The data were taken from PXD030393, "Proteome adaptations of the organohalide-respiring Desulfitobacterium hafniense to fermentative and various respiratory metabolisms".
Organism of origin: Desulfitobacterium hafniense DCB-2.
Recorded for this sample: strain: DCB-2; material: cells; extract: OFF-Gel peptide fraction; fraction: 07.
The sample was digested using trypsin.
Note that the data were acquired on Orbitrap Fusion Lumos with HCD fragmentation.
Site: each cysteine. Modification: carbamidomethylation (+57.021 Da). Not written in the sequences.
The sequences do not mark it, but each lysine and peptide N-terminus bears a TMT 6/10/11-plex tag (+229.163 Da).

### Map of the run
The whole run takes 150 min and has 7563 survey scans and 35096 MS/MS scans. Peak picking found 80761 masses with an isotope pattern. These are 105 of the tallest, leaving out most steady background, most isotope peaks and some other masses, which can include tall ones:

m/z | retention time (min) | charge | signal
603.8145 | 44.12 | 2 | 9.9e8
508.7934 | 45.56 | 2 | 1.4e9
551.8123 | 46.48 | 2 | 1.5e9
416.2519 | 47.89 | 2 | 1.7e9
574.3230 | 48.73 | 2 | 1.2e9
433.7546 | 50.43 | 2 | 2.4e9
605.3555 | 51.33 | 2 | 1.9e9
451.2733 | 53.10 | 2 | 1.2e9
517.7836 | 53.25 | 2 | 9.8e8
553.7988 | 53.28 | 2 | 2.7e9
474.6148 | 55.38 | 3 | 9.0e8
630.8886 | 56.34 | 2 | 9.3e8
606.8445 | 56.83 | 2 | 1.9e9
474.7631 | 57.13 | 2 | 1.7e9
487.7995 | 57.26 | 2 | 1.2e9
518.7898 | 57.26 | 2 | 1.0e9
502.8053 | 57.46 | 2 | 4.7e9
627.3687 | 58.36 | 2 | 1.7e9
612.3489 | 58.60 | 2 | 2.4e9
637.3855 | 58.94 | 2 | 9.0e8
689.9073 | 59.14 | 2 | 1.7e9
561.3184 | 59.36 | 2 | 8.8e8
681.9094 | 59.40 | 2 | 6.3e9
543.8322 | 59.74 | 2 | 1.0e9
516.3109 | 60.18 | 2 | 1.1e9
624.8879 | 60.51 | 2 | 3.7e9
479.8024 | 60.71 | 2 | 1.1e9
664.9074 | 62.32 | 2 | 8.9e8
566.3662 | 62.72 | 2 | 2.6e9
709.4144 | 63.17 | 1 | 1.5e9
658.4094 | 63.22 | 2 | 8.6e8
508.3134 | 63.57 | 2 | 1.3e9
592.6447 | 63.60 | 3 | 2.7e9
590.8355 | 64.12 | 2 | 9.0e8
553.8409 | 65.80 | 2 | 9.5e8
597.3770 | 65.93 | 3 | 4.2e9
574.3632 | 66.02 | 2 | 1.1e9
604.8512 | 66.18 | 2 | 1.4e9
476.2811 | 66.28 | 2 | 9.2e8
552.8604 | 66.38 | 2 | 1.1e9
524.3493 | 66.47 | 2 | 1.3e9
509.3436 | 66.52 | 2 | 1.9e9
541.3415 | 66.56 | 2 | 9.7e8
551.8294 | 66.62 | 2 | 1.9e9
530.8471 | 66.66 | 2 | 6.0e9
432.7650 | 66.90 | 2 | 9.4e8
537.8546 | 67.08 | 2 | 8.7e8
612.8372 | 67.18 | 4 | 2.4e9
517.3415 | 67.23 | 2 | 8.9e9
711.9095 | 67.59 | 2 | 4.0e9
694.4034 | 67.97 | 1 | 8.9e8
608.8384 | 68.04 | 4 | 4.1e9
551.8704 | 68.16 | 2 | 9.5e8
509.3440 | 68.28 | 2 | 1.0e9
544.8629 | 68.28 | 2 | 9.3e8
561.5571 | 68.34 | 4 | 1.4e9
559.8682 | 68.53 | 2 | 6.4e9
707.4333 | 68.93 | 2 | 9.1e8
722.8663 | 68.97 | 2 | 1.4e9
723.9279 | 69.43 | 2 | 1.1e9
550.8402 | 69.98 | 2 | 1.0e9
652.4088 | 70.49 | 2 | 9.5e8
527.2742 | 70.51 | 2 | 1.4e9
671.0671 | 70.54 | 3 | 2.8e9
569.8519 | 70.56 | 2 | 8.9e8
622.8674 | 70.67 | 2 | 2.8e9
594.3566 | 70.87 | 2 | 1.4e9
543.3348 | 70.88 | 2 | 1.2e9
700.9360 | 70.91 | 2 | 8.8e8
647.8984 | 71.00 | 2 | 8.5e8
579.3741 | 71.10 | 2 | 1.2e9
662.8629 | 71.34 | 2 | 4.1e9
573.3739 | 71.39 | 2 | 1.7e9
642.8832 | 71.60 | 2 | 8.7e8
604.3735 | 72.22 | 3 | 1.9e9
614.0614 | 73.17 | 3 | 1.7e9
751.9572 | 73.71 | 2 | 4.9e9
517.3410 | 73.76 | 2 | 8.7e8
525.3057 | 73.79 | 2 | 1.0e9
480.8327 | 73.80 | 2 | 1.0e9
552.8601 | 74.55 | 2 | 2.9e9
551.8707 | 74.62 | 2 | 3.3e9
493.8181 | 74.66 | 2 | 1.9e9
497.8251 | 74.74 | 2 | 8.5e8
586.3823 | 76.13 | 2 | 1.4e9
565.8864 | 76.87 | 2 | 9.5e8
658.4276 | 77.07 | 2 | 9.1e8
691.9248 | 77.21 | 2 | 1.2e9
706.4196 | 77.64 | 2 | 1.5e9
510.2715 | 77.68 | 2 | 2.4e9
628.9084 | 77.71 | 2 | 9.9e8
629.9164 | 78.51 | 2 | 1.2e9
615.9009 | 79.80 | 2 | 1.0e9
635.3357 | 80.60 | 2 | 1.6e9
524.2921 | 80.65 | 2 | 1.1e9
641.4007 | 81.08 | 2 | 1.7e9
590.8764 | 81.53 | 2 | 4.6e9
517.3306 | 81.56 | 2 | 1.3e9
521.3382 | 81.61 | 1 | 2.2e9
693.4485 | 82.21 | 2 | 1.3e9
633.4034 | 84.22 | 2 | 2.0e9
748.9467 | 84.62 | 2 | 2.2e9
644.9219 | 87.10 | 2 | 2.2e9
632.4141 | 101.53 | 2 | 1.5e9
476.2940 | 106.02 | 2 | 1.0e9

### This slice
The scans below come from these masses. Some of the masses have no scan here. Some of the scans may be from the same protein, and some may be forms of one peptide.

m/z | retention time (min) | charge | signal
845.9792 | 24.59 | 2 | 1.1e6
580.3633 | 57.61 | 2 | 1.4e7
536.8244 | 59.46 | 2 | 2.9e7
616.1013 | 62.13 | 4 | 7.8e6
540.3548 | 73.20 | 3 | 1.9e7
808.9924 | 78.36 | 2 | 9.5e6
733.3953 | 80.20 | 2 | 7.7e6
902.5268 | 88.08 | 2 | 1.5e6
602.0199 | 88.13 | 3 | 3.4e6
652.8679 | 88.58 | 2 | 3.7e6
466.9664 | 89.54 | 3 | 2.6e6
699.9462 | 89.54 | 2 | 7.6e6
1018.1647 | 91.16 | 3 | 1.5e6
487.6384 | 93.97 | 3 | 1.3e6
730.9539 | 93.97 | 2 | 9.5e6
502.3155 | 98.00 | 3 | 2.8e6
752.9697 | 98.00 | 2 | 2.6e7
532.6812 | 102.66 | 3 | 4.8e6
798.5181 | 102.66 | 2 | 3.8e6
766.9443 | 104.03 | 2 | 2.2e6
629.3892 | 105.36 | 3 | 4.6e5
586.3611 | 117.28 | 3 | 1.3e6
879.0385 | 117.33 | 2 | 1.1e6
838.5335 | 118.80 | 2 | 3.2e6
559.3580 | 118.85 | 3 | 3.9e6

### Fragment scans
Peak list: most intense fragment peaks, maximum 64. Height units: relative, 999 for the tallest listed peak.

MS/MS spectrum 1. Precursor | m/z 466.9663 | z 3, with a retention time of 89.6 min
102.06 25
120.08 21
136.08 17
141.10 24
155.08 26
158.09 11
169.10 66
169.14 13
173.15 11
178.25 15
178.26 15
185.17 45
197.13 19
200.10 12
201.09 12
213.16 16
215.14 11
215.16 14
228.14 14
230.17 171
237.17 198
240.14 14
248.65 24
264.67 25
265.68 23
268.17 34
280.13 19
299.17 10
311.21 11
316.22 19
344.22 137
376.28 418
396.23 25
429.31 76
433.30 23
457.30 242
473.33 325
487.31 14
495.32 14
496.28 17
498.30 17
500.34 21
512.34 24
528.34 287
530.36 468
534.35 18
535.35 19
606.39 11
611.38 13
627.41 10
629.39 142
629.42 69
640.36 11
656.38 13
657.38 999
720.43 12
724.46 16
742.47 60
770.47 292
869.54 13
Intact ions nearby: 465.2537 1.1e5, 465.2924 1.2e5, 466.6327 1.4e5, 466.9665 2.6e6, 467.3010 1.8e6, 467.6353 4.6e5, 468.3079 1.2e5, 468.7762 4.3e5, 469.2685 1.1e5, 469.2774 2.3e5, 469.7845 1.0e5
Suggested sequence: NIAELVGPK [99%]
Protein: Methyltransferase domain-containing protein (Dhaf_4259, B8FUJ4)
Fragment annotation:
102.06 25 imm E
120.08 21 none
136.08 17 none
141.10 24 none
155.08 26 internal-GP
158.09 11 none
169.10 66 none
169.14 13 none
173.15 11 none
178.25 15 none
178.26 15 none
185.17 45 internal-LV-28
197.13 19 none
200.10 12 none
201.09 12 internal-AE
213.16 16 internal-LV
215.14 11 none
215.16 14 none
228.14 14 none
230.17 171 whole tag
237.17 198 y2(2+)
240.14 14 none
248.65 24 none
264.67 25 none
265.68 23 y3(2+)
268.17 34 none
280.13 19 none
299.17 10 none
311.21 11 none
316.22 19 a1
344.22 137 b1
376.28 418 y1
396.23 25 none
429.31 76 a2
433.30 23 none
457.30 242 b2
473.33 325 y2
487.31 14 none
495.32 14 none
496.28 17 none
498.30 17 none
500.34 21 a3
512.34 24 y3-18
528.34 287 b3
530.36 468 y3
534.35 18 none
535.35 19 none
606.39 11 none
611.38 13 none
627.41 10 none
629.39 142 a4
629.42 69 y4
640.36 11 b4-17
656.38 13 none
657.38 999 b4
720.43 12 none
724.46 16 none
742.47 60 a5
770.47 292 b5
869.54 13 b6

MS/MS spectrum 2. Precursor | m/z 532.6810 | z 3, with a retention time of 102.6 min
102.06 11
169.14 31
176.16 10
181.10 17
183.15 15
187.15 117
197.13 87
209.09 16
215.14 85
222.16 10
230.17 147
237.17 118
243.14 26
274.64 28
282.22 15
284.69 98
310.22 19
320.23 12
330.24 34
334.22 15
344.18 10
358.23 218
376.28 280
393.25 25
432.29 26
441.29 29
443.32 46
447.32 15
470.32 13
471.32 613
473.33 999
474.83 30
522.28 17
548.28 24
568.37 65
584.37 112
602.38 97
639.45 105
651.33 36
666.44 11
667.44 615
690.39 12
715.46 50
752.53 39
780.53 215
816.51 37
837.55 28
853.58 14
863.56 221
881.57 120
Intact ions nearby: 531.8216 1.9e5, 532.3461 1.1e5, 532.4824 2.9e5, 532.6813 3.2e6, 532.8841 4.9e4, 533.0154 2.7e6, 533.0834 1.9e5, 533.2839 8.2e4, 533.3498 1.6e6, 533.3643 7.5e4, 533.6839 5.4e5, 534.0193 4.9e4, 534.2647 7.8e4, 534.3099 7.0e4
Suggested sequence: QLPVLTLEPK [99%]
Protein: Flagellar biosynthesis protein FlhA (flhA, B8FTQ1)
Fragment annotation:
102.06 11 imm E
169.14 31 internal-PV-28
176.16 10 none
181.10 17 none
183.15 15 none
187.15 117 internal-LT-28
197.13 87 internal-PV
209.09 16 none
215.14 85 internal-LT
222.16 10 none
230.17 147 whole tag
237.17 118 y2(2+)
243.14 26 internal-LE
274.64 28 none
282.22 15 none
284.69 98 none
310.22 19 internal-LPV
320.23 12 none
330.24 34 a1
334.22 15 none
344.18 10 internal-TLE
358.23 218 b1
376.28 280 y1
393.25 25 none
432.29 26 none
441.29 29 none
443.32 46 a2
447.32 15 none
470.32 13 none
471.32 613 b2
473.33 999 y2
474.83 30 none
522.28 17 none
548.28 24 none
568.37 65 b3
584.37 112 y3-18
602.38 97 y3
639.45 105 a4
651.33 36 none
666.44 11 none
667.44 615 b4
690.39 12 none
715.46 50 y4
752.53 39 a5
780.53 215 b5
816.51 37 y5
837.55 28 none
853.58 14 a6
863.56 221 b6-18
881.57 120 b6

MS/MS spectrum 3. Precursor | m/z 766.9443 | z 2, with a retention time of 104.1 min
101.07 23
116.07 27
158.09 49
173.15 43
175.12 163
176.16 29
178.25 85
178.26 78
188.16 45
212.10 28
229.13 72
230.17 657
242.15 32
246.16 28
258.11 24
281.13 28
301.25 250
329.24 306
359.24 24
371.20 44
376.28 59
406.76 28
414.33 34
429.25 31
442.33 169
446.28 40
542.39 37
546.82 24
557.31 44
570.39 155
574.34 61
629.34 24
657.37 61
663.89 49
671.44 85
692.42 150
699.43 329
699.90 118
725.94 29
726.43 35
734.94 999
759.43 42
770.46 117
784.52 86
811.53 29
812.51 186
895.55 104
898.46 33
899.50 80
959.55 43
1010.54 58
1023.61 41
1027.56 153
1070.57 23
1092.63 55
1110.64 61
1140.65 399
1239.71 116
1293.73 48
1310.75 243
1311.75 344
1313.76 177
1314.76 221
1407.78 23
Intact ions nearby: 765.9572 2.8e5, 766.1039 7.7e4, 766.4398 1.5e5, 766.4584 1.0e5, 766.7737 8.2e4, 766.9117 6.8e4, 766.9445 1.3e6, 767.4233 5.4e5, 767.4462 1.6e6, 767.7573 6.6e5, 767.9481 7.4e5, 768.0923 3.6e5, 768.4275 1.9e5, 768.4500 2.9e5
Suggested sequence: VLQELM(ox)QSLAR [99%]
Protein: Flagellar biosynthesis protein FlhA (flhA, B8FTQ1)
Fragment annotation:
101.07 23 imm Q
116.07 27 none
158.09 49 y1-17
173.15 43 none
175.12 163 y1
176.16 29 none
178.25 85 none
178.26 78 none
188.16 45 none
212.10 28 none
229.13 72 y2-17
230.17 657 whole tag
242.15 32 none
246.16 28 y2
258.11 24 none
281.13 28 none
301.25 250 a1
329.24 306 b1
359.24 24 y3
371.20 44 internal-LQE
376.28 59 none
406.76 28 none
414.33 34 a2
429.25 31 y4-17
442.33 169 b2
446.28 40 y4
542.39 37 a3
546.82 24 none
557.31 44 y5-17
570.39 155 b3
574.34 61 y5
629.34 24 none
657.37 61 y6-64
663.89 49 none
671.44 85 a4
692.42 150 none
699.43 329 b4
699.90 118 none
725.94 29 none
726.43 35 none
734.94 999 parent-64(2+)
759.43 42 none
770.46 117 y7-64
784.52 86 a5
811.53 29 none
812.51 186 b5
895.55 104 b6-64
898.46 33 none
899.50 80 y8-64
959.55 43 b6
1010.54 58 none
1023.61 41 b7-64
1027.56 153 y9-64
1070.57 23 none
1092.63 55 none
1110.64 61 b8-64
1140.65 399 y10-64
1239.71 116 none
1293.73 48 none
1310.75 243 none
1311.75 344 none
1313.76 177 none
1314.76 221 none
1407.78 23 none

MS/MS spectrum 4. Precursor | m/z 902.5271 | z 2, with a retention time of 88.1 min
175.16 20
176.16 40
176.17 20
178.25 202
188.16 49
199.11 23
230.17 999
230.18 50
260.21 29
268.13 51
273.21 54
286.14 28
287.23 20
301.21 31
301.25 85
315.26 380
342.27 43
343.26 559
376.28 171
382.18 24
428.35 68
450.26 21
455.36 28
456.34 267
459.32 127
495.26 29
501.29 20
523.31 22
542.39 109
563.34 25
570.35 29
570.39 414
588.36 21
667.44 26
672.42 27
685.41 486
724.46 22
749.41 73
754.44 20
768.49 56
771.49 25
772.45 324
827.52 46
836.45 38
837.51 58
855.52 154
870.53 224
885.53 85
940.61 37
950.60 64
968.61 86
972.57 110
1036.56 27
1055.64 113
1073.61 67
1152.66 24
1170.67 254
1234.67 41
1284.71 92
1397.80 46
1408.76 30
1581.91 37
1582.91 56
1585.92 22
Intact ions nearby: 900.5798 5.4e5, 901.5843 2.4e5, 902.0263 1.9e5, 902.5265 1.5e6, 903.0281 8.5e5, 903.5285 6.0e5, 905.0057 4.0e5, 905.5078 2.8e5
Suggested sequence: IINPTSISPEM(ox)K [99%]
Protein: Chaperone DnaJ domain protein (Dhaf_2533, B8FUE6)
Fragment annotation:
175.16 20 none
176.16 40 none
176.17 20 none
178.25 202 none
188.16 49 none
199.11 23 internal-PT
230.17 999 whole tag
230.18 50 none
260.21 29 none
268.13 51 internal-PTS-18
273.21 54 none
286.14 28 internal-PTS
287.23 20 none
301.21 31 none
301.25 85 none
315.26 380 a1
342.27 43 none
343.26 559 b1
376.28 171 y1
382.18 24 none
428.35 68 a2
450.26 21 none
455.36 28 none
456.34 267 b2
459.32 127 y2-64
495.26 29 none
501.29 20 none
523.31 22 y2
542.39 109 a3
563.34 25 none
570.35 29 none
570.39 414 b3
588.36 21 y3-64
667.44 26 b4
672.42 27 none
685.41 486 y4-64
724.46 22 none
749.41 73 y4
754.44 20 none
768.49 56 b5
771.49 25 none
772.45 324 y5-64
827.52 46 a6
836.45 38 y5
837.51 58 b6-18
855.52 154 b6
870.53 224 parent-64(2+)
885.53 85 y6-64
940.61 37 a7
950.60 64 b7-18
968.61 86 b7
972.57 110 y7-64
1036.56 27 y7
1055.64 113 b8
1073.61 67 y8-64
1152.66 24 none
1170.67 254 y9-64
1234.67 41 y9
1284.71 92 y10-64
1397.80 46 y11-64
1408.76 30 none
1581.91 37 none
1582.91 56 none
1585.92 22 none

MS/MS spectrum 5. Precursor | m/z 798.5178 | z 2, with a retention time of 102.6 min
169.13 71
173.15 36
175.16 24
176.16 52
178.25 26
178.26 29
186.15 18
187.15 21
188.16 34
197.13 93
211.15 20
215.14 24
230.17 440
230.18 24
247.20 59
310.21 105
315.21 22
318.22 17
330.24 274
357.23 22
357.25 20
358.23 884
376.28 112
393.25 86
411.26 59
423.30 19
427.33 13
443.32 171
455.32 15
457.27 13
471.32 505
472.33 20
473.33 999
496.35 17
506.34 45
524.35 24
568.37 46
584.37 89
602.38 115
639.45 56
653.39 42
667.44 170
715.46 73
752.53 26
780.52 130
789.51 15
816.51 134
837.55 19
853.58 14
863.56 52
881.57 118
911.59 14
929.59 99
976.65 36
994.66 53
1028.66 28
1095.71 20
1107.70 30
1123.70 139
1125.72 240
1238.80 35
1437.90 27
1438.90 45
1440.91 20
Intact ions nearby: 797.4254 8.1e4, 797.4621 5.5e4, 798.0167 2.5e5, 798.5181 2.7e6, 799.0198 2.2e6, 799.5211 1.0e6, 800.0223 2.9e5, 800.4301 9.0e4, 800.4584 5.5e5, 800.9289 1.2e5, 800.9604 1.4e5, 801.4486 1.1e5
Same neutral mass as scan 2, in a different charge state and at about the same time. Shared peaks include scan 2's b4, b5, b6, y1, y2, y3, y4 and y5.
Suggested sequence: QLPVLTLEPK [99%]
Protein: Flagellar biosynthesis protein FlhA (flhA, B8FTQ1)
Fragment annotation:
169.13 71 internal-PV-28
173.15 36 none
175.16 24 none
176.16 52 none
178.25 26 none
178.26 29 none
186.15 18 none
187.15 21 internal-LT-28
188.16 34 none
197.13 93 internal-PV
211.15 20 internal-LP
215.14 24 internal-LT
230.17 440 whole tag
230.18 24 none
247.20 59 none
310.21 105 internal-LPV
315.21 22 none
318.22 17 none
330.24 274 a1
357.23 22 none
357.25 20 none
358.23 884 b1
376.28 112 y1
393.25 86 none
411.26 59 internal-PVLT
423.30 19 internal-LPVL
427.33 13 none
443.32 171 a2
455.32 15 y2-18
457.27 13 internal-LTLE
471.32 505 b2
472.33 20 none
473.33 999 y2
496.35 17 none
506.34 45 none
524.35 24 internal-PVLTL
568.37 46 b3
584.37 89 y3-18
602.38 115 y3
639.45 56 a4
653.39 42 internal-PVLTLE
667.44 170 b4
715.46 73 y4
752.53 26 a5
780.52 130 b5
789.51 15 parent-18(2+)
816.51 134 y5
837.55 19 none
853.58 14 a6
863.56 52 b6-18
881.57 118 b6
911.59 14 y6-18
929.59 99 y6
976.65 36 b7-18
994.66 53 b7
1028.66 28 y7
1095.71 20 a8
1107.70 30 y8-18
1123.70 139 b8
1125.72 240 y8
1238.80 35 y9
1437.90 27 none
1438.90 45 none
1440.91 20 none

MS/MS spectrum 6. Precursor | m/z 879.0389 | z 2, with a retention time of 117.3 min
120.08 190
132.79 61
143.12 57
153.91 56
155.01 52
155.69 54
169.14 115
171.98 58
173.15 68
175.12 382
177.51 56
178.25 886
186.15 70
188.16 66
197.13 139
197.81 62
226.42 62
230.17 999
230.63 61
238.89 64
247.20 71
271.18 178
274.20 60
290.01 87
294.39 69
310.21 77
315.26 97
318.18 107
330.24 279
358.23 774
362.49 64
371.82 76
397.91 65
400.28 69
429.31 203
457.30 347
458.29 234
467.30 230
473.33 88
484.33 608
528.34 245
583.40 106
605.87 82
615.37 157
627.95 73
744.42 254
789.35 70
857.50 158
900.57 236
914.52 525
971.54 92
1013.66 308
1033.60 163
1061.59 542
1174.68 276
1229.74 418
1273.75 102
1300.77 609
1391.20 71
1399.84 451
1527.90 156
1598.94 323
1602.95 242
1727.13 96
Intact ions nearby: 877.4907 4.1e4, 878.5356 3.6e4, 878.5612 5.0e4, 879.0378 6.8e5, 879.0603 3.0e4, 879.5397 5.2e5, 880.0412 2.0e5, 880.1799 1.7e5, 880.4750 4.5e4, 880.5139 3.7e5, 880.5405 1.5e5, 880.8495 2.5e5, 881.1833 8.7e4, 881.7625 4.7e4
Suggested sequence: QVASELGFIVPVIR [99%]
Protein: Flagellar biosynthesis protein FlhA (flhA, B8FTQ1)
Fragment annotation:
120.08 190 imm F
132.79 61 none
143.12 57 none
153.91 56 none
155.01 52 none
155.69 54 none
169.14 115 internal-VP-28
171.98 58 none
173.15 68 none
175.12 382 y1
177.51 56 none
178.25 886 none
186.15 70 none
188.16 66 none
197.13 139 internal-VP
197.81 62 none
226.42 62 none
230.17 999 whole tag
230.63 61 none
238.89 64 none
247.20 71 none
271.18 178 y2-17
274.20 60 none
290.01 87 none
294.39 69 none
310.21 77 internal-IVP
315.26 97 none
318.18 107 internal-LGF
330.24 279 a1
358.23 774 b1
362.49 64 none
371.82 76 none
397.91 65 none
400.28 69 none
429.31 203 a2
457.30 347 b2
458.29 234 none
467.30 230 y4-17
473.33 88 none
484.33 608 y4
528.34 245 b3
583.40 106 y5
605.87 82 none
615.37 157 b4
627.95 73 none
744.42 254 b5
789.35 70 none
857.50 158 b6
900.57 236 y8
914.52 525 b7
971.54 92 none
1013.66 308 y9
1033.60 163 a8
1061.59 542 b8
1174.68 276 b9
1229.74 418 y11
1273.75 102 b10
1300.77 609 y12
1391.20 71 none
1399.84 451 y13
1527.90 156 none
1598.94 323 none
1602.95 242 none
1727.13 96 none

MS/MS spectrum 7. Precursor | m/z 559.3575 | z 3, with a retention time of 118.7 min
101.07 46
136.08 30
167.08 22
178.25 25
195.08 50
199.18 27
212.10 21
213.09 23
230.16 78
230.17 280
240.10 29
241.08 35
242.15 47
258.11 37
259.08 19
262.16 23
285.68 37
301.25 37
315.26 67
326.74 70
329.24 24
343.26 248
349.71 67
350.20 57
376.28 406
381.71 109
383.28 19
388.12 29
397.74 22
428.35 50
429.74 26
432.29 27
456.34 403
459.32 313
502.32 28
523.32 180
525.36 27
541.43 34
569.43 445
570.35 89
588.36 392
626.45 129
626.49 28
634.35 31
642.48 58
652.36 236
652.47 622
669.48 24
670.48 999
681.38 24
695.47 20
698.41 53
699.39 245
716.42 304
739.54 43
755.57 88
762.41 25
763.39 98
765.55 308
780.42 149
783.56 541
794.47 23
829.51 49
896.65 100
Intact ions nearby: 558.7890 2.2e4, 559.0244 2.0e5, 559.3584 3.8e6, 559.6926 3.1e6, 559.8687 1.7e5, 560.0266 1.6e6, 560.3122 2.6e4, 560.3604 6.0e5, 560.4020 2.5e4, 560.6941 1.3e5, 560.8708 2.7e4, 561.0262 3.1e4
Suggested sequence: LILTLIQEM(ox)K [99%]
Protein: Acetyl-CoA acetyltransferase (Dhaf_3545, B8FQA2)
Fragment annotation:
101.07 46 imm Q
136.08 30 none
167.08 22 none
178.25 25 none
195.08 50 none
199.18 27 none
212.10 21 none
213.09 23 none
230.16 78 y2-64(2+)
230.17 280 whole tag
240.10 29 internal-QE-18
241.08 35 none
242.15 47 internal-IQ
258.11 37 internal-QE
259.08 19 none
262.16 23 y2(2+)
285.68 37 none
301.25 37 none
315.26 67 a1
326.74 70 none
329.24 24 none
343.26 248 b1
349.71 67 none
350.20 57 none
376.28 406 y1
381.71 109 y4-18(2+)
383.28 19 none
388.12 29 none
397.74 22 none
428.35 50 a2
429.74 26 none
432.29 27 none
456.34 403 b2
459.32 313 y2-64
502.32 28 none
523.32 180 y2
525.36 27 none
541.43 34 a3
569.43 445 b3
570.35 89 none
588.36 392 y3-64
626.45 129 none
626.49 28 none
634.35 31 y3-18
642.48 58 a4
652.36 236 y3
652.47 622 b4-18
669.48 24 none
670.48 999 b4
681.38 24 none
695.47 20 none
698.41 53 none
699.39 245 none
716.42 304 y4-64
739.54 43 none
755.57 88 a5
762.41 25 y4-18
763.39 98 y4-17
765.55 308 b5-18
780.42 149 y4
783.56 541 b5
794.47 23 none
829.51 49 y5-64
896.65 100 b6

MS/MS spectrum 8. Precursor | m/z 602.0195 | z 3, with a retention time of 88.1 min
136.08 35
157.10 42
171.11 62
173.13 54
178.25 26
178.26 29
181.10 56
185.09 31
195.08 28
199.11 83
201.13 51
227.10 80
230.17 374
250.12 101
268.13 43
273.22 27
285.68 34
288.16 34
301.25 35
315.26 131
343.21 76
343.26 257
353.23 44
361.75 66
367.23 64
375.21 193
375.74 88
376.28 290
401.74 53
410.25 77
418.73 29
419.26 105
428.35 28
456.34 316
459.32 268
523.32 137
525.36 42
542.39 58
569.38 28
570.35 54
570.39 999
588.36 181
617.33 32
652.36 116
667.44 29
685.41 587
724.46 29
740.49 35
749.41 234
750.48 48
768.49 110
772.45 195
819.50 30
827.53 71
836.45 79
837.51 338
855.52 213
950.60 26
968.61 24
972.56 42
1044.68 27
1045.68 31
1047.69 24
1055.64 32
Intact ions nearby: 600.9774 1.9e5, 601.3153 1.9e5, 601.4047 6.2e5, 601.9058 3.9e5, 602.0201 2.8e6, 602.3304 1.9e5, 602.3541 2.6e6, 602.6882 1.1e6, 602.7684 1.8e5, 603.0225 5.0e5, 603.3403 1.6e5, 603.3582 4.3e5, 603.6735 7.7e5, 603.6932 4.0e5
Same neutral mass as scan 4, at another charge and at about the same time. Shared peaks include that scan's b5, b6, b7, b8, y1, y2, y4 and y5.
Suggested sequence: IINPTSISPEM(ox)K [99%]
Protein: Chaperone DnaJ domain protein (Dhaf_2533, B8FUE6)
Fragment annotation:
136.08 35 none
157.10 42 internal-SP-28
171.11 62 internal-PT-28
173.13 54 internal-SI-28
178.25 26 none
178.26 29 none
181.10 56 internal-PT-18
185.09 31 internal-SP
195.08 28 none
199.11 83 internal-PT
201.13 51 internal-SI
227.10 80 internal-PE
230.17 374 whole tag
250.12 101 none
268.13 43 none
273.22 27 none
285.68 34 none
288.16 34 internal-SIS
301.25 35 none
315.26 131 a1
343.21 76 y4-64(2+)
343.26 257 b1
353.23 44 none
361.75 66 none
367.23 64 none
375.21 193 y4(2+)
375.74 88 none
376.28 290 y1
401.74 53 none
410.25 77 none
418.73 29 y5(2+)
419.26 105 none
428.35 28 a2
456.34 316 b2
459.32 268 y2-64
523.32 137 y2
525.36 42 none
542.39 58 a3
569.38 28 none
570.35 54 none
570.39 999 b3
588.36 181 y3-64
617.33 32 none
652.36 116 y3
667.44 29 b4
685.41 587 y4-64
724.46 29 none
740.49 35 a5
749.41 234 y4
750.48 48 b5-18
768.49 110 b5
772.45 195 y5-64
819.50 30 none
827.53 71 a6
836.45 79 y5
837.51 338 b6-18
855.52 213 b6
950.60 26 b7-18
968.61 24 b7
972.56 42 y7-64
1044.68 27 none
1045.68 31 none
1047.69 24 none
1055.64 32 b8

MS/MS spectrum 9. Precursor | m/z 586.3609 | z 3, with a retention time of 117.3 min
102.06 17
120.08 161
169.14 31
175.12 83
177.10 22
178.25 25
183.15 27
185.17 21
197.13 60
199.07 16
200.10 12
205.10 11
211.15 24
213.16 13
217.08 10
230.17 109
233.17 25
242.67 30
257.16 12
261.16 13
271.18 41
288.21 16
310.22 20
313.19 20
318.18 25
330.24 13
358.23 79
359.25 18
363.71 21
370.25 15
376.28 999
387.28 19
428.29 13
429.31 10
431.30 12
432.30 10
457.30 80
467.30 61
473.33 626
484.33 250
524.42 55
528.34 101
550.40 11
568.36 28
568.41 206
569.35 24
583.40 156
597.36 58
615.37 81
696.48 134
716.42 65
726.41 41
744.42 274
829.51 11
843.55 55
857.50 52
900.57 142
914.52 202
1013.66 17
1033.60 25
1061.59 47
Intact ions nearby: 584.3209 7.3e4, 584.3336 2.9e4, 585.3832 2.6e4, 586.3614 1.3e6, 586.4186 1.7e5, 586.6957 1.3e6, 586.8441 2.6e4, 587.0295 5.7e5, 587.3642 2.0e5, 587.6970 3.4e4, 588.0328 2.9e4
The same neutral mass as scan 6, in a different charge state and at about the same time. The peaks in common include that scan's b6, b7, b8, y1, y4, y5, y8 and y9.
Suggested sequence: QVASELGFIVPVIR [99%]
Protein: Flagellar biosynthesis protein FlhA (flhA, B8FTQ1)
Fragment annotation:
102.06 17 imm E
120.08 161 imm F
169.14 31 internal-VP-28
175.12 83 y1
177.10 22 internal-GF-28
178.25 25 none
183.15 27 none
185.17 21 internal-IV-28
197.13 60 internal-VP
199.07 16 internal-SE-18
200.10 12 none
205.10 11 internal-GF
211.15 24 none
213.16 13 internal-IV
217.08 10 internal-SE
230.17 109 whole tag
233.17 25 internal-FI-28
242.67 30 y4(2+)
257.16 12 none
261.16 13 internal-FI
271.18 41 y2-17
288.21 16 y2
310.22 20 internal-IVP
313.19 20 none
318.18 25 internal-LGF
330.24 13 a1
358.23 79 b1
359.25 18 none
363.71 21 none
370.25 15 y3-17
376.28 999 none
387.28 19 y3
428.29 13 none
429.31 10 a2
431.30 12 none
432.30 10 none
457.30 80 b2
467.30 61 y4-17
473.33 626 none
484.33 250 y4
524.42 55 none
528.34 101 b3
550.40 11 none
568.36 28 none
568.41 206 none
569.35 24 none
583.40 156 y5
597.36 58 b4-18
615.37 81 b4
696.48 134 y6
716.42 65 a5
726.41 41 b5-18
744.42 274 b5
829.51 11 a6
843.55 55 y7
857.50 52 b6
900.57 142 y8
914.52 202 b7
1013.66 17 y9
1033.60 25 a8
1061.59 47 b8

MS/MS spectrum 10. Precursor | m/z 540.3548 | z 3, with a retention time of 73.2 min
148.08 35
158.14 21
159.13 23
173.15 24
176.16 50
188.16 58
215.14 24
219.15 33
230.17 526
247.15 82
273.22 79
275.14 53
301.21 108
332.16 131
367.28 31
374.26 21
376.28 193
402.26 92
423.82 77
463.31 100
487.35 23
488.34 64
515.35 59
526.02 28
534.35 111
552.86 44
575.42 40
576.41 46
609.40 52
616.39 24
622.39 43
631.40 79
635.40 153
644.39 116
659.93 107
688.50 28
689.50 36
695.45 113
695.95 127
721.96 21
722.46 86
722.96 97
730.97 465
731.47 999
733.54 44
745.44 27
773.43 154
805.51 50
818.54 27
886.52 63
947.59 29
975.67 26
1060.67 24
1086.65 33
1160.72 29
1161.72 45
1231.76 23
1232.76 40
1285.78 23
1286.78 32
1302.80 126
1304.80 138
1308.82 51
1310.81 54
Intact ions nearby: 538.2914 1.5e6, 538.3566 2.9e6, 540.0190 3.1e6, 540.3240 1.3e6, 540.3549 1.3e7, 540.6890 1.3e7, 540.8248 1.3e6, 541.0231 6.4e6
Suggested sequence: ATLEEIKK [99%]
Protein: Chaperone DnaJ domain protein (Dhaf_2533, B8FUE6)
Fragment annotation:
148.08 35 none
158.14 21 none
159.13 23 none
173.15 24 none
176.16 50 none
188.16 58 none
215.14 24 none
219.15 33 none
230.17 526 whole tag
247.15 82 none
273.22 79 a1
275.14 53 none
301.21 108 b1
332.16 131 none
367.28 31 y2(2+)
374.26 21 a2
376.28 193 y1
402.26 92 b2
423.82 77 y3(2+)
463.31 100 none
487.35 23 a3
488.34 64 y4(2+)
515.35 59 b3
526.02 28 none
534.35 111 parent-18(3+)
552.86 44 y5(2+)
575.42 40 none
576.41 46 none
609.40 52 y6(2+)
616.39 24 a4
622.39 43 b7(2+)
631.40 79 none
635.40 153 none
644.39 116 b4
659.93 107 y7(2+)
688.50 28 none
689.50 36 none
695.45 113 none
695.95 127 none
721.96 21 none
722.46 86 none
722.96 97 none
730.97 465 none
731.47 999 none
733.54 44 y2
745.44 27 a5
773.43 154 b5
805.51 50 none
818.54 27 none
886.52 63 b6
947.59 29 none
975.67 26 y4
1060.67 24 none
1086.65 33 none
1160.72 29 none
1161.72 45 none
1231.76 23 none
1232.76 40 none
1285.78 23 none
1286.78 32 none
1302.80 126 none
1304.80 138 none
1308.82 51 none
1310.81 54 none

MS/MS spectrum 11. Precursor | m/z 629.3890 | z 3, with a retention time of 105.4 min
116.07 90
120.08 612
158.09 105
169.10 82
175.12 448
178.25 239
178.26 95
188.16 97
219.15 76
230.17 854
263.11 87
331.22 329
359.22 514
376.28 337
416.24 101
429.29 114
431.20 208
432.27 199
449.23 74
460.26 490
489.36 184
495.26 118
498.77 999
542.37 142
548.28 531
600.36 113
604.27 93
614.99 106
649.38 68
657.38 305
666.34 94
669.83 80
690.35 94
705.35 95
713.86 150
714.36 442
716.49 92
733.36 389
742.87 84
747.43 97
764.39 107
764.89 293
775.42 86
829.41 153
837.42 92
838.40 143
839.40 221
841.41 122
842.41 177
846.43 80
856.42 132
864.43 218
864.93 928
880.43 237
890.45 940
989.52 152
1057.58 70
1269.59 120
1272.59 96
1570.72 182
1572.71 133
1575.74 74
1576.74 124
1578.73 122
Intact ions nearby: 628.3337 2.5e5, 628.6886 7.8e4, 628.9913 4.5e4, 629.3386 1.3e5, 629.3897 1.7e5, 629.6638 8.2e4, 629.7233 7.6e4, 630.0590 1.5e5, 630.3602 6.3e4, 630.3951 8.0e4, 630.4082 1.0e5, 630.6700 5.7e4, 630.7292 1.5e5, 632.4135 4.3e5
Suggested sequence: TPTQIASEINLIK [70%]; else none of these [30%]
Protein: Protein export cytoplasm protein SecA ATPase RNA helicase (Dhaf_1851, B8FQK2), if the peptide is right
Fragment annotation:
116.07 90 none
120.08 612 none
158.09 105 none
169.10 82 none
175.12 448 none
178.25 239 none
178.26 95 none
188.16 97 none
219.15 76 none
230.17 854 whole tag
263.11 87 none
331.22 329 b1
359.22 514 none
376.28 337 y1
416.24 101 none
429.29 114 none
431.20 208 none
432.27 199 none
449.23 74 none
460.26 490 none
489.36 184 y2
495.26 118 none
498.77 999 none
542.37 142 none
548.28 531 none
600.36 113 none
604.27 93 none
614.99 106 none
649.38 68 none
657.38 305 b4
666.34 94 none
669.83 80 none
690.35 94 none
705.35 95 none
713.86 150 none
714.36 442 none
716.49 92 y4
733.36 389 none
742.87 84 none
747.43 97 none
764.39 107 none
764.89 293 none
775.42 86 none
829.41 153 none
837.42 92 none
838.40 143 none
839.40 221 none
841.41 122 none
842.41 177 none
846.43 80 none
856.42 132 none
864.43 218 none
864.93 928 none
880.43 237 none
890.45 940 none
989.52 152 none
1057.58 70 b8
1269.59 120 none
1272.59 96 none
1570.72 182 none
1572.71 133 none
1575.74 74 none
1576.74 124 none
1578.73 122 none

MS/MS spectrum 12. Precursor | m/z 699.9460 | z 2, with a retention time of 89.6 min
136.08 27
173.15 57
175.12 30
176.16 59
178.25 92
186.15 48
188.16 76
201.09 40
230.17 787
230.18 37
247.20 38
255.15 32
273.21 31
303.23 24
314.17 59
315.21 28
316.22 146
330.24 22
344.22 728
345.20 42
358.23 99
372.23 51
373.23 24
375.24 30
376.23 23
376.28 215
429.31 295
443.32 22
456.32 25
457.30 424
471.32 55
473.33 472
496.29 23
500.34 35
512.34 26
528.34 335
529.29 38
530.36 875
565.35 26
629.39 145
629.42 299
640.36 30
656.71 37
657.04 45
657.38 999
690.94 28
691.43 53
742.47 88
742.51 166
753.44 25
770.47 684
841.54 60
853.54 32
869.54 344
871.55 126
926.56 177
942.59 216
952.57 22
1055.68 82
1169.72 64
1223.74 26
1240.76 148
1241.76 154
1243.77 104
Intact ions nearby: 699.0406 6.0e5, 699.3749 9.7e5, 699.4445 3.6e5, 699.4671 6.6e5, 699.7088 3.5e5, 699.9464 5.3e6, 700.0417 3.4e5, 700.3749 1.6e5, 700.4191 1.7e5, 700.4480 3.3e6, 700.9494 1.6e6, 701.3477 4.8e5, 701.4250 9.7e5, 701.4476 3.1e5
The same neutral mass as scan 1, in a different charge state and at about the same time. Recurring here: that scan's b3, b4, b5, b6, y1, y2, y3 and y4.
Suggested sequence: NIAELVGPK [99%]
Protein: Methyltransferase domain-containing protein (Dhaf_4259, B8FUJ4)
Fragment annotation:
136.08 27 none
173.15 57 none
175.12 30 none
176.16 59 none
178.25 92 none
186.15 48 none
188.16 76 none
201.09 40 internal-AE
230.17 787 whole tag
230.18 37 none
247.20 38 none
255.15 32 none
273.21 31 none
303.23 24 none
314.17 59 internal-IAE
315.21 28 none
316.22 146 a1
330.24 22 none
344.22 728 b1
345.20 42 none
358.23 99 none
372.23 51 none
373.23 24 none
375.24 30 none
376.23 23 none
376.28 215 y1
429.31 295 a2
443.32 22 none
456.32 25 none
457.30 424 b2
471.32 55 none
473.33 472 y2
496.29 23 none
500.34 35 a3
512.34 26 y3-18
528.34 335 b3
529.29 38 none
530.36 875 y3
565.35 26 none
629.39 145 a4
629.42 299 y4
640.36 30 b4-17
656.71 37 none
657.04 45 none
657.38 999 b4
690.94 28 parent-18(2+)
691.43 53 parent-17(2+)
742.47 88 a5
742.51 166 y5
753.44 25 b5-17
770.47 684 b5
841.54 60 a6
853.54 32 y6-18
869.54 344 b6
871.55 126 y6
926.56 177 b7
942.59 216 y7
952.57 22 none
1055.68 82 y8
1169.72 64 none
1223.74 26 none
1240.76 148 none
1241.76 154 none
1243.77 104 none

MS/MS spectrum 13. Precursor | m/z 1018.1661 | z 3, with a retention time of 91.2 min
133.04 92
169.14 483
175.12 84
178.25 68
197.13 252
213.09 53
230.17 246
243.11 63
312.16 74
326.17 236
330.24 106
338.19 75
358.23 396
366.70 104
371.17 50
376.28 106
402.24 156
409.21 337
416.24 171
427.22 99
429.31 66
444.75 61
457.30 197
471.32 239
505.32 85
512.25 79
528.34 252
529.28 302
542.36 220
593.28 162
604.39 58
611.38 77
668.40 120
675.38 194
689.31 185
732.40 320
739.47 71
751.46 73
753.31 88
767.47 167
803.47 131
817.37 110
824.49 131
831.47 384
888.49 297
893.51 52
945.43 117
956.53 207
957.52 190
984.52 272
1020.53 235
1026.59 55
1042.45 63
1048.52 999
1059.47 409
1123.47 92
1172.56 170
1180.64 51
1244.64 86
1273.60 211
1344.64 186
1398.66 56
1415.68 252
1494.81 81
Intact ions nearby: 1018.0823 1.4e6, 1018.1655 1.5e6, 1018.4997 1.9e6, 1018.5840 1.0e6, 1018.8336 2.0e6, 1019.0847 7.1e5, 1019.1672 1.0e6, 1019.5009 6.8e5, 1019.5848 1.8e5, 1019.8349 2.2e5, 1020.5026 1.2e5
Suggested sequence: QVAM(ox)GVGCPVETVAATINQQCPSSM(ox)R [99%]
Protein: Acetyl-CoA acetyltransferase (Dhaf_3545, B8FQA2)
Fragment annotation:
133.04 92 imm C(cam)
169.14 483 none
175.12 84 y1
178.25 68 none
197.13 252 none
213.09 53 none
230.17 246 whole tag
243.11 63 none
312.16 74 none
326.17 236 internal-PVE
330.24 106 a1
338.19 75 none
358.23 396 b1
366.70 104 none
371.17 50 internal-NQQ
376.28 106 none
402.24 156 none
409.21 337 none
416.24 171 none
427.22 99 internal-PVET
429.31 66 a2
444.75 61 none
457.30 197 b2
471.32 239 none
505.32 85 none
512.25 79 none
528.34 252 b3
529.28 302 y5-64
542.36 220 none
593.28 162 y5
604.39 58 none
611.38 77 b4-64
668.40 120 b5-64
675.38 194 b4
689.31 185 y6-64
732.40 320 b5
739.47 71 none
751.46 73 none
753.31 88 y6
767.47 167 b6-64
803.47 131 a6
817.37 110 y7-64
824.49 131 b7-64
831.47 384 b6
888.49 297 b7
893.51 52 none
945.43 117 y8-64
956.53 207 none
957.52 190 none
984.52 272 b8-64
1020.53 235 a8
1026.59 55 none
1042.45 63 none
1048.52 999 b8
1059.47 409 y9-64
1123.47 92 y9
1172.56 170 y10-64
1180.64 51 b10-64
1244.64 86 b10
1273.60 211 y11-64
1344.64 186 y12-64
1398.66 56 none
1415.68 252 y13-64
1494.81 81 none

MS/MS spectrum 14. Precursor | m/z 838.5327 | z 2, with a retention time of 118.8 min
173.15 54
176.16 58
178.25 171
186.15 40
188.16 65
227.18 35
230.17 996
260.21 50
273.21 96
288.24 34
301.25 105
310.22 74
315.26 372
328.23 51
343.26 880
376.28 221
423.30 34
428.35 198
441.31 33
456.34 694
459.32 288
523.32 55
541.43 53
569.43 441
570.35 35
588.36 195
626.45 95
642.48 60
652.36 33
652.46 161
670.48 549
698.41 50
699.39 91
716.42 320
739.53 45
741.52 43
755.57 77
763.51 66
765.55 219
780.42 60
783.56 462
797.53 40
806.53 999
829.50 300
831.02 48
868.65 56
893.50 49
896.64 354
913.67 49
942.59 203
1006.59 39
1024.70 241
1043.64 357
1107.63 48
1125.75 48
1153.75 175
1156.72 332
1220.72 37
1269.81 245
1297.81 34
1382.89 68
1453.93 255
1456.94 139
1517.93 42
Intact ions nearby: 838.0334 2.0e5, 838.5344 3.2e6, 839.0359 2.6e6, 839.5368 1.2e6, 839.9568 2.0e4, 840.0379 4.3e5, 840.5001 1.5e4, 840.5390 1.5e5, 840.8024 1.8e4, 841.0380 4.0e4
Same neutral mass as scan 7, at another charge and at about the same time. Recurring here: scan 7's b3, b4, b5, b6, y1, y2, y3 and y4.
Suggested sequence: LILTLIQEM(ox)K [99%]
Protein: Acetyl-CoA acetyltransferase (Dhaf_3545, B8FQA2)
Fragment annotation:
173.15 54 none
176.16 58 none
178.25 171 none
186.15 40 none
188.16 65 none
227.18 35 internal-IL
230.17 996 whole tag
260.21 50 none
273.21 96 none
288.24 34 none
301.25 105 none
310.22 74 internal-ILT-18
315.26 372 a1
328.23 51 internal-ILT
343.26 880 b1
376.28 221 y1
423.30 34 none
428.35 198 a2
441.31 33 internal-ILTL
456.34 694 b2
459.32 288 y2-64
523.32 55 y2
541.43 53 a3
569.43 441 b3
570.35 35 none
588.36 195 y3-64
626.45 95 none
642.48 60 a4
652.36 33 y3
652.46 161 b4-18
670.48 549 b4
698.41 50 none
699.39 91 none
716.42 320 y4-64
739.53 45 none
741.52 43 none
755.57 77 a5
763.51 66 none
765.55 219 b5-18
780.42 60 y4
783.56 462 b5
797.53 40 none
806.53 999 parent-64(2+)
829.50 300 y5-64
831.02 48 none
868.65 56 a6
893.50 49 y5
896.64 354 b6
913.67 49 none
942.59 203 y6-64
1006.59 39 y6
1024.70 241 b7
1043.64 357 y7-64
1107.63 48 y7
1125.75 48 a8
1153.75 175 b8
1156.72 332 y8-64
1220.72 37 y8
1269.81 245 y9-64
1297.81 34 none
1382.89 68 none
1453.93 255 none
1456.94 139 none
1517.93 42 none

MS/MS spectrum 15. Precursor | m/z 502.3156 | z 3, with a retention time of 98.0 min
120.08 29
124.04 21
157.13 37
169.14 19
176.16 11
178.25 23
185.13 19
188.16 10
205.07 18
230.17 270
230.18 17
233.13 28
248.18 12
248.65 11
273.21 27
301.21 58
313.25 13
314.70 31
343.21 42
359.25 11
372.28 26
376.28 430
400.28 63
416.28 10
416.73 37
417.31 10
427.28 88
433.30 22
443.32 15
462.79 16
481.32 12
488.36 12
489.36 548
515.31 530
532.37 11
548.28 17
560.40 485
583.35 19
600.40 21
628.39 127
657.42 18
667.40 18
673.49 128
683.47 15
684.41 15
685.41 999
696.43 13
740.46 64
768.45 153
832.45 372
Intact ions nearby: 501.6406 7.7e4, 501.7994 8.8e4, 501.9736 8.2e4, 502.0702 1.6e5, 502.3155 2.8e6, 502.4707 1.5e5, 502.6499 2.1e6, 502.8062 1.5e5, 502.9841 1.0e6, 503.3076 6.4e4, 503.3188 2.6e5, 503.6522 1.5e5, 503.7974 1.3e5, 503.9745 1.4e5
Suggested sequence: AVDLGM(ox)IALK [99%]
Protein: Acetyl-CoA acetyltransferase (Dhaf_3545, B8FQA2)
Fragment annotation:
120.08 29 none
124.04 21 none
157.13 37 internal-IA-28
169.14 19 none
176.16 11 none
178.25 23 none
185.13 19 internal-IA
188.16 10 none
205.07 18 internal-GM(ox)
230.17 270 whole tag
230.18 17 none
233.13 28 none
248.18 12 none
248.65 11 none
273.21 27 a1
301.21 58 b1
313.25 13 none
314.70 31 none
343.21 42 none
359.25 11 y1-17
372.28 26 a2
376.28 430 y1
400.28 63 b2
416.28 10 none
416.73 37 none
417.31 10 none
427.28 88 none
433.30 22 none
443.32 15 none
462.79 16 none
481.32 12 none
488.36 12 none
489.36 548 y2
515.31 530 b3
532.37 11 none
548.28 17 none
560.40 485 y3
583.35 19 none
600.40 21 a4
628.39 127 b4
657.42 18 a5
667.40 18 b5-18
673.49 128 y4
683.47 15 none
684.41 15 none
685.41 999 b5
696.43 13 none
740.46 64 none
768.45 153 b6-64
832.45 372 b6

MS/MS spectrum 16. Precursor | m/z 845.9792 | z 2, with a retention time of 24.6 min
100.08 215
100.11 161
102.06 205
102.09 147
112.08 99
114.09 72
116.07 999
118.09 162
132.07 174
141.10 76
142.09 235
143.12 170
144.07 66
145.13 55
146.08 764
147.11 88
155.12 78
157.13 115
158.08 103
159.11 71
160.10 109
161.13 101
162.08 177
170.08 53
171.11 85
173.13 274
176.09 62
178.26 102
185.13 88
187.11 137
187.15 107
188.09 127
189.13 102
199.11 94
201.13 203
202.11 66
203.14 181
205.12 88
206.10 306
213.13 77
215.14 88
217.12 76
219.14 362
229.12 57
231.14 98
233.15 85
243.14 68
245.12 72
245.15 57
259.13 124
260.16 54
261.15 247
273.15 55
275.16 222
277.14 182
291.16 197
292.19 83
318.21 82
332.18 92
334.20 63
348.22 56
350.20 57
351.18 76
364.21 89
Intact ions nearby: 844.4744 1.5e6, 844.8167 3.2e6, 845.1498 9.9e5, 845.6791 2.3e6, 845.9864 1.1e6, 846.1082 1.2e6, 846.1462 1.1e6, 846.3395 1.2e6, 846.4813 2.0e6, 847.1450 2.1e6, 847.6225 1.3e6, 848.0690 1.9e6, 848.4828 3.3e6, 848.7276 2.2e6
Suggested sequence: none found

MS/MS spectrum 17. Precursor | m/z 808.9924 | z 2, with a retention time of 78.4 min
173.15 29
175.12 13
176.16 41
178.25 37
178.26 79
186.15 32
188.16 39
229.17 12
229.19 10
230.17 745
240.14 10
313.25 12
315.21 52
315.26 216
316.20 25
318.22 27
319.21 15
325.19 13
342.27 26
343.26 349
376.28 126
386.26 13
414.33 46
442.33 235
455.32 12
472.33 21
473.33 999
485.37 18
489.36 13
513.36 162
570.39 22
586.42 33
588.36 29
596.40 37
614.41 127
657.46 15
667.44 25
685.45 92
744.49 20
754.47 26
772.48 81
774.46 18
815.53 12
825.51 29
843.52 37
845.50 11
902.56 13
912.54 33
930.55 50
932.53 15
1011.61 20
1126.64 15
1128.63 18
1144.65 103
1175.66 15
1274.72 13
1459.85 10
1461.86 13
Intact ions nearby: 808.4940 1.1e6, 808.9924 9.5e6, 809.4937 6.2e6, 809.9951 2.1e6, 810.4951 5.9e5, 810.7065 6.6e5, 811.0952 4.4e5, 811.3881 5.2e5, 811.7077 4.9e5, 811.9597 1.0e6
Suggested sequence: IVATASASVDPK [99%]
Protein: Acetyl-CoA acetyltransferase (Dhaf_3545, B8FQA2)
Fragment annotation:
173.15 29 none
175.12 13 none
176.16 41 none
178.25 37 none
178.26 79 none
186.15 32 none
188.16 39 none
229.17 12 none
229.19 10 none
230.17 745 whole tag
240.14 10 none
313.25 12 none
315.21 52 none
315.26 216 a1
316.20 25 none
318.22 27 none
319.21 15 none
325.19 13 none
342.27 26 none
343.26 349 b1
376.28 126 y1
386.26 13 none
414.33 46 a2
442.33 235 b2
455.32 12 y2-18
472.33 21 none
473.33 999 y2
485.37 18 a3
489.36 13 none
513.36 162 b3
570.39 22 none
586.42 33 a4
588.36 29 y3
596.40 37 b4-18
614.41 127 b4
657.46 15 a5
667.44 25 b5-18
685.45 92 b5
744.49 20 a6
754.47 26 b6-18
772.48 81 b6
774.46 18 y5
815.53 12 a7
825.51 29 b7-18
843.52 37 b7
845.50 11 y6
902.56 13 a8
912.54 33 b8-18
930.55 50 b8
932.53 15 y7
1011.61 20 b9-18
1126.64 15 b10-18
1128.63 18 none
1144.65 103 b10
1175.66 15 y10
1274.72 13 y11
1459.85 10 none
1461.86 13 none

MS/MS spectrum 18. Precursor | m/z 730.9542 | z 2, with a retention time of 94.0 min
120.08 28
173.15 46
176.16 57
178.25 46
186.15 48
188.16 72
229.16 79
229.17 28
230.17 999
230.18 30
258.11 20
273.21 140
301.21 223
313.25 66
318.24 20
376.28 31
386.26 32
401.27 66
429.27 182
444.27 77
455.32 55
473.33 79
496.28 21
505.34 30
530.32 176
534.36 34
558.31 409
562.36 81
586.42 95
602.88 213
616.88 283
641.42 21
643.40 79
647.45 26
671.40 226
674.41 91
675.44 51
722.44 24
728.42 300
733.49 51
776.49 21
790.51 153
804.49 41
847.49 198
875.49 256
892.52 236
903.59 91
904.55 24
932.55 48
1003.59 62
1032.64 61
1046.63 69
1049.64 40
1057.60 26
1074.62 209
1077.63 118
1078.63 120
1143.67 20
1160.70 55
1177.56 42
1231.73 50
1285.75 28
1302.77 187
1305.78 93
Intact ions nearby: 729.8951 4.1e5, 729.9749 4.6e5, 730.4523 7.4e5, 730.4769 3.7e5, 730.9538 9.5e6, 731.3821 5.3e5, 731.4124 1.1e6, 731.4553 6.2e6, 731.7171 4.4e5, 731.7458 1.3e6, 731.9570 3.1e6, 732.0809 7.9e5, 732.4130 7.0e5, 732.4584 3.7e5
Suggested sequence: AQELGFKPL [99%]
Protein: Acetyl-CoA acetyltransferase (Dhaf_3545, B8FQA2)
Fragment annotation:
120.08 28 imm F
173.15 46 none
176.16 57 none
178.25 46 none
186.15 48 none
188.16 72 none
229.16 79 y2
229.17 28 none
230.17 999 whole tag
230.18 30 none
258.11 20 internal-QE
273.21 140 a1
301.21 223 b1
313.25 66 none
318.24 20 none
376.28 31 none
386.26 32 none
401.27 66 a2
429.27 182 b2
444.27 77 none
455.32 55 internal-KP
473.33 79 none
496.28 21 none
505.34 30 internal-FK
530.32 176 a3
534.36 34 none
558.31 409 b3
562.36 81 internal-GFK
586.42 95 y3
602.88 213 none
616.88 283 b7(2+)
641.42 21 none
643.40 79 a4
647.45 26 none
671.40 226 b4
674.41 91 none
675.44 51 internal-LGFK
722.44 24 parent-17(2+)
728.42 300 b5
733.49 51 y4
776.49 21 none
790.51 153 y5
804.49 41 none
847.49 198 a6
875.49 256 b6
892.52 236 none
903.59 91 y6
904.55 24 none
932.55 48 none
1003.59 62 none
1032.64 61 y7
1046.63 69 none
1049.64 40 none
1057.60 26 none
1074.62 209 none
1077.63 118 none
1078.63 120 none
1143.67 20 y8-17
1160.70 55 y8
1177.56 42 none
1231.73 50 none
1285.75 28 none
1302.77 187 none
1305.78 93 none

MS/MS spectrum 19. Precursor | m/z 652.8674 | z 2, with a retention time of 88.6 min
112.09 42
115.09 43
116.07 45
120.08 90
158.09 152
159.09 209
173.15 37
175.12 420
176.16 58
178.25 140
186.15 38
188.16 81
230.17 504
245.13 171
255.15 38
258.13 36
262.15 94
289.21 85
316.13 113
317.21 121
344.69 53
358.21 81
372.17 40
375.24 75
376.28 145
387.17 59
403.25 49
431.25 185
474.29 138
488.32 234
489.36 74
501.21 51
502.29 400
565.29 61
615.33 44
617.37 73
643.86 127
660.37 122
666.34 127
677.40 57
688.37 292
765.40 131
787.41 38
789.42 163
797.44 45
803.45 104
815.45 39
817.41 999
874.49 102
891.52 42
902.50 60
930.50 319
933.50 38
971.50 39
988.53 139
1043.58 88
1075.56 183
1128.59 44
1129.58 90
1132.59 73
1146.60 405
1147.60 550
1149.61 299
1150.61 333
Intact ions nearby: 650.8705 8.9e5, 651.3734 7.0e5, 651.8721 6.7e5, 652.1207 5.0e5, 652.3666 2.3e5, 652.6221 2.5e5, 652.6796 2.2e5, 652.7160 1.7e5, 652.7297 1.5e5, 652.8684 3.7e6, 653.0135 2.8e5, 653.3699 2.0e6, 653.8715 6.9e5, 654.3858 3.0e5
Suggested sequence: SNAWEILSR [99%]
Protein: Flagellar biosynthesis protein FlhA (flhA, B8FTQ1)
Fragment annotation:
112.09 42 imm R-17
115.09 43 none
116.07 45 none
120.08 90 none
158.09 152 y1-17
159.09 209 imm W
173.15 37 none
175.12 420 y1
176.16 58 none
178.25 140 none
186.15 38 none
188.16 81 none
230.17 504 whole tag
245.13 171 y2-17
255.15 38 none
258.13 36 internal-AW
262.15 94 y2
289.21 85 a1
316.13 113 internal-WE
317.21 121 b1
344.69 53 none
358.21 81 y3-17
372.17 40 internal-NAW
375.24 75 y3
376.28 145 none
387.17 59 internal-AWE
403.25 49 a2
431.25 185 b2
474.29 138 a3
488.32 234 y4
489.36 74 none
501.21 51 internal-NAWE
502.29 400 b3
565.29 61 none
615.33 44 none
617.37 73 y5
643.86 127 parent-18(2+)
660.37 122 a4
666.34 127 none
677.40 57 none
688.37 292 b4
765.40 131 none
787.41 38 none
789.42 163 a5
797.44 45 none
803.45 104 y6
815.45 39 none
817.41 999 b5
874.49 102 y7
891.52 42 none
902.50 60 a6
930.50 319 b6
933.50 38 none
971.50 39 y8-17
988.53 139 y8
1043.58 88 b7
1075.56 183 none
1128.59 44 none
1129.58 90 none
1132.59 73 none
1146.60 405 none
1147.60 550 none
1149.61 299 none
1150.61 333 none
Another precursor seems to contribute: YGDTVVSAFATGSAQPR, charge 3, m/z 652.68; its peaks: 565.29 (b3) | 615.33 (y6) | 666.34 (b4) | 765.40 (b5) | 787.41 (y8)

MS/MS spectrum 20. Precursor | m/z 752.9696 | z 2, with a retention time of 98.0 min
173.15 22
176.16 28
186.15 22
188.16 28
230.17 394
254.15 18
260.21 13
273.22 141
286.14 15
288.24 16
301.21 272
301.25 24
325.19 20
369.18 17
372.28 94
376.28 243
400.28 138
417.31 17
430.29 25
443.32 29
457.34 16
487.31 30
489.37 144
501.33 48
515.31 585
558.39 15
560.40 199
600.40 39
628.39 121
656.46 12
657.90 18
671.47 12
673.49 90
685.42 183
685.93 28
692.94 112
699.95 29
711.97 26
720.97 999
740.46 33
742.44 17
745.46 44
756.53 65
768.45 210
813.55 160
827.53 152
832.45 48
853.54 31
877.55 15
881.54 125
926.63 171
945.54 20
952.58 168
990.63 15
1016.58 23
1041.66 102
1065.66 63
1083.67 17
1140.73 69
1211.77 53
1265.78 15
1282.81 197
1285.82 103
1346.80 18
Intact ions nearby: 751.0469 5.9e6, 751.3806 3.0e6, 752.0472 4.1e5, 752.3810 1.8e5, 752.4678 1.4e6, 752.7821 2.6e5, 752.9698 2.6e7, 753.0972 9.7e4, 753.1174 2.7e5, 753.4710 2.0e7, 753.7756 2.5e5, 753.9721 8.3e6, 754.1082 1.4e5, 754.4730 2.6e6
The same neutral mass as scan 15, at another charge and at about the same time. Recurring here: that scan's b3, b4, b5, b6, y1, y2, y3 and y4.
Suggested sequence: AVDLGM(ox)IALK [99%]
Protein: Acetyl-CoA acetyltransferase (Dhaf_3545, B8FQA2)
Fragment annotation:
173.15 22 none
176.16 28 none
186.15 22 none
188.16 28 none
230.17 394 whole tag
254.15 18 none
260.21 13 none
273.22 141 a1
286.14 15 internal-DLG
288.24 16 none
301.21 272 b1
301.25 24 none
325.19 20 none
369.18 17 none
372.28 94 a2
376.28 243 y1
400.28 138 b2
417.31 17 none
430.29 25 none
443.32 29 none
457.34 16 none
487.31 30 a3
489.37 144 y2
501.33 48 none
515.31 585 b3
558.39 15 none
560.40 199 y3
600.40 39 a4
628.39 121 b4
656.46 12 y4-17
657.90 18 none
671.47 12 none
673.49 90 y4
685.42 183 b5
685.93 28 none
692.94 112 none
699.95 29 none
711.97 26 none
720.97 999 parent-64(2+)
740.46 33 none
742.44 17 none
745.46 44 none
756.53 65 y5-64
768.45 210 b6-64
813.55 160 y6-64
827.53 152 none
832.45 48 b6
853.54 31 none
877.55 15 y6
881.54 125 b7-64
926.63 171 y7-64
945.54 20 b7
952.58 168 b8-64
990.63 15 y7
1016.58 23 b8
1041.66 102 y8-64
1065.66 63 b9-64
1083.67 17 none
1140.73 69 y9-64
1211.77 53 none
1265.78 15 none
1282.81 197 none
1285.82 103 none
1346.80 18 none

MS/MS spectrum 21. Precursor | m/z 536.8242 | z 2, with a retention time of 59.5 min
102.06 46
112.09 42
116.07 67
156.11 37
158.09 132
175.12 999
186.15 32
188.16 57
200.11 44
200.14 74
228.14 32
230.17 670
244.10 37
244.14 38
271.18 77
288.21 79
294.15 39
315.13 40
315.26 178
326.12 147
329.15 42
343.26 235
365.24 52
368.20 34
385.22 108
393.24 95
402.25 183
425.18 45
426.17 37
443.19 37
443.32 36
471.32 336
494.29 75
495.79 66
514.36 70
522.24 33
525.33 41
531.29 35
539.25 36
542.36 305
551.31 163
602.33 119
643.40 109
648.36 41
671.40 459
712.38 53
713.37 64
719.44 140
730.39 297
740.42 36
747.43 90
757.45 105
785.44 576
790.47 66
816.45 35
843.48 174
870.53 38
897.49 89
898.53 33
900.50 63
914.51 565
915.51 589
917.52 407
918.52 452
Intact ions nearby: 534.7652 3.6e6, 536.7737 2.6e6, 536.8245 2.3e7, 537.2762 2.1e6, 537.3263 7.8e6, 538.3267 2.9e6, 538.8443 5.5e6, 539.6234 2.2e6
Suggested sequence: IQAENIR [99%]
Protein: Methyltransferase domain-containing protein (Dhaf_4259, B8FUJ4)
Fragment annotation:
102.06 46 imm E
112.09 42 imm R-17
116.07 67 none
156.11 37 none
158.09 132 y1-17
175.12 999 y1
186.15 32 none
188.16 57 none
200.11 44 internal-QA
200.14 74 internal-NI-28
228.14 32 internal-NI
230.17 670 whole tag
244.10 37 internal-EN
244.14 38 none
271.18 77 y2-17
288.21 79 y2
294.15 39 none
315.13 40 internal-AEN
315.26 178 a1
326.12 147 none
329.15 42 internal-QAE
343.26 235 b1
365.24 52 none
368.20 34 none
385.22 108 y3-17
393.24 95 none
402.25 183 y3
425.18 45 none
426.17 37 none
443.19 37 internal-QAEN
443.32 36 a2
471.32 336 b2
494.29 75 none
495.79 66 none
514.36 70 a3
522.24 33 none
525.33 41 b3-17
531.29 35 y4
539.25 36 none
542.36 305 b3
551.31 163 none
602.33 119 y5
643.40 109 a4
648.36 41 none
671.40 459 b4
712.38 53 y6-18
713.37 64 y6-17
719.44 140 none
730.39 297 y6
740.42 36 none
747.43 90 none
757.45 105 a5
785.44 576 b5
790.47 66 none
816.45 35 none
843.48 174 none
870.53 38 a6
897.49 89 none
898.53 33 b6
900.50 63 none
914.51 565 none
915.51 589 none
917.52 407 none
918.52 452 none

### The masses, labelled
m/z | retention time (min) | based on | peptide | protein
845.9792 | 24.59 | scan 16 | unassigned | -
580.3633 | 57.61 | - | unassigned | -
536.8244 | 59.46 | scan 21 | IQAENIR | Methyltransferase domain-containing protein (B8FUJ4)
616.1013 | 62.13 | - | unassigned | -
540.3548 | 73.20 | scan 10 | ATLEEIKK | Chaperone DnaJ domain protein (B8FUE6)
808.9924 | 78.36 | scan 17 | IVATASASVDPK | Acetyl-CoA acetyltransferase (B8FQA2)
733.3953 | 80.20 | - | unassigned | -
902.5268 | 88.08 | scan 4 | IINPTSISPEM(ox)K | Chaperone DnaJ domain protein (B8FUE6)
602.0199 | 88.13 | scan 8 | IINPTSISPEM(ox)K | Chaperone DnaJ domain protein (B8FUE6)
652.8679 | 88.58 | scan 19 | SNAWEILSR | flhA
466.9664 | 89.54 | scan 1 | NIAELVGPK | Methyltransferase domain-containing protein (B8FUJ4)
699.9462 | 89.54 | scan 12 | NIAELVGPK | Methyltransferase domain-containing protein (B8FUJ4)
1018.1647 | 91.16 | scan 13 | QVAM(ox)GVGCPVETVAATINQQCPSSM(ox)R | Acetyl-CoA acetyltransferase (B8FQA2)
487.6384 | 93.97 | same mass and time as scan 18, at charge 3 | AQELGFKPL | Acetyl-CoA acetyltransferase (B8FQA2)
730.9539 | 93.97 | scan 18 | AQELGFKPL | Acetyl-CoA acetyltransferase (B8FQA2)
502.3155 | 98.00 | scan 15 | AVDLGM(ox)IALK | Acetyl-CoA acetyltransferase (B8FQA2)
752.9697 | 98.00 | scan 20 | AVDLGM(ox)IALK | Acetyl-CoA acetyltransferase (B8FQA2)
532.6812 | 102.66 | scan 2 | QLPVLTLEPK | flhA
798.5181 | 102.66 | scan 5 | QLPVLTLEPK | flhA
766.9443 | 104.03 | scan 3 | VLQELM(ox)QSLAR | flhA
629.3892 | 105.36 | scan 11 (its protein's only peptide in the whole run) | TPTQIASEINLIK (uncertain) | Protein export cytoplasm protein SecA ATPase RNA helicase (B8FQK2), if the peptide is right (rests on one peptide)
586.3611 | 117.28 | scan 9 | QVASELGFIVPVIR | flhA
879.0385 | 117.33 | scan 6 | QVASELGFIVPVIR | flhA
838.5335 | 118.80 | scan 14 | LILTLIQEM(ox)K | Acetyl-CoA acetyltransferase (B8FQA2)
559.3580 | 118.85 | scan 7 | LILTLIQEM(ox)K | Acetyl-CoA acetyltransferase (B8FQA2)

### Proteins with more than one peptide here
- Scans 1, 12 and 21: 2 peptides of Methyltransferase domain-containing protein (Dhaf_4259, B8FUJ4). These scans cover residues 25-33 and 78-84 of its 232 residues.
- Scans 2, 3, 5, 6, 9 and 19: 4 peptides of Flagellar biosynthesis protein FlhA (flhA, B8FTQ1). These scans cover residues 382-395, 487-495, 584-593 and 617-627 of its 688 residues.
- Scans 4, 8 and 10: 2 peptides of Chaperone DnaJ domain protein (Dhaf_2533, B8FUE6). These scans cover residues 16-23 and 285-296 of its 307 residues.
- Scans 7, 13, 14, 15, 17, 18 and 20: 5 peptides of Acetyl-CoA acetyltransferase (Dhaf_3545, B8FQA2). These scans cover residues 26-35, 68-93, 264-272, 275-286 and 357-366 of its 393 residues.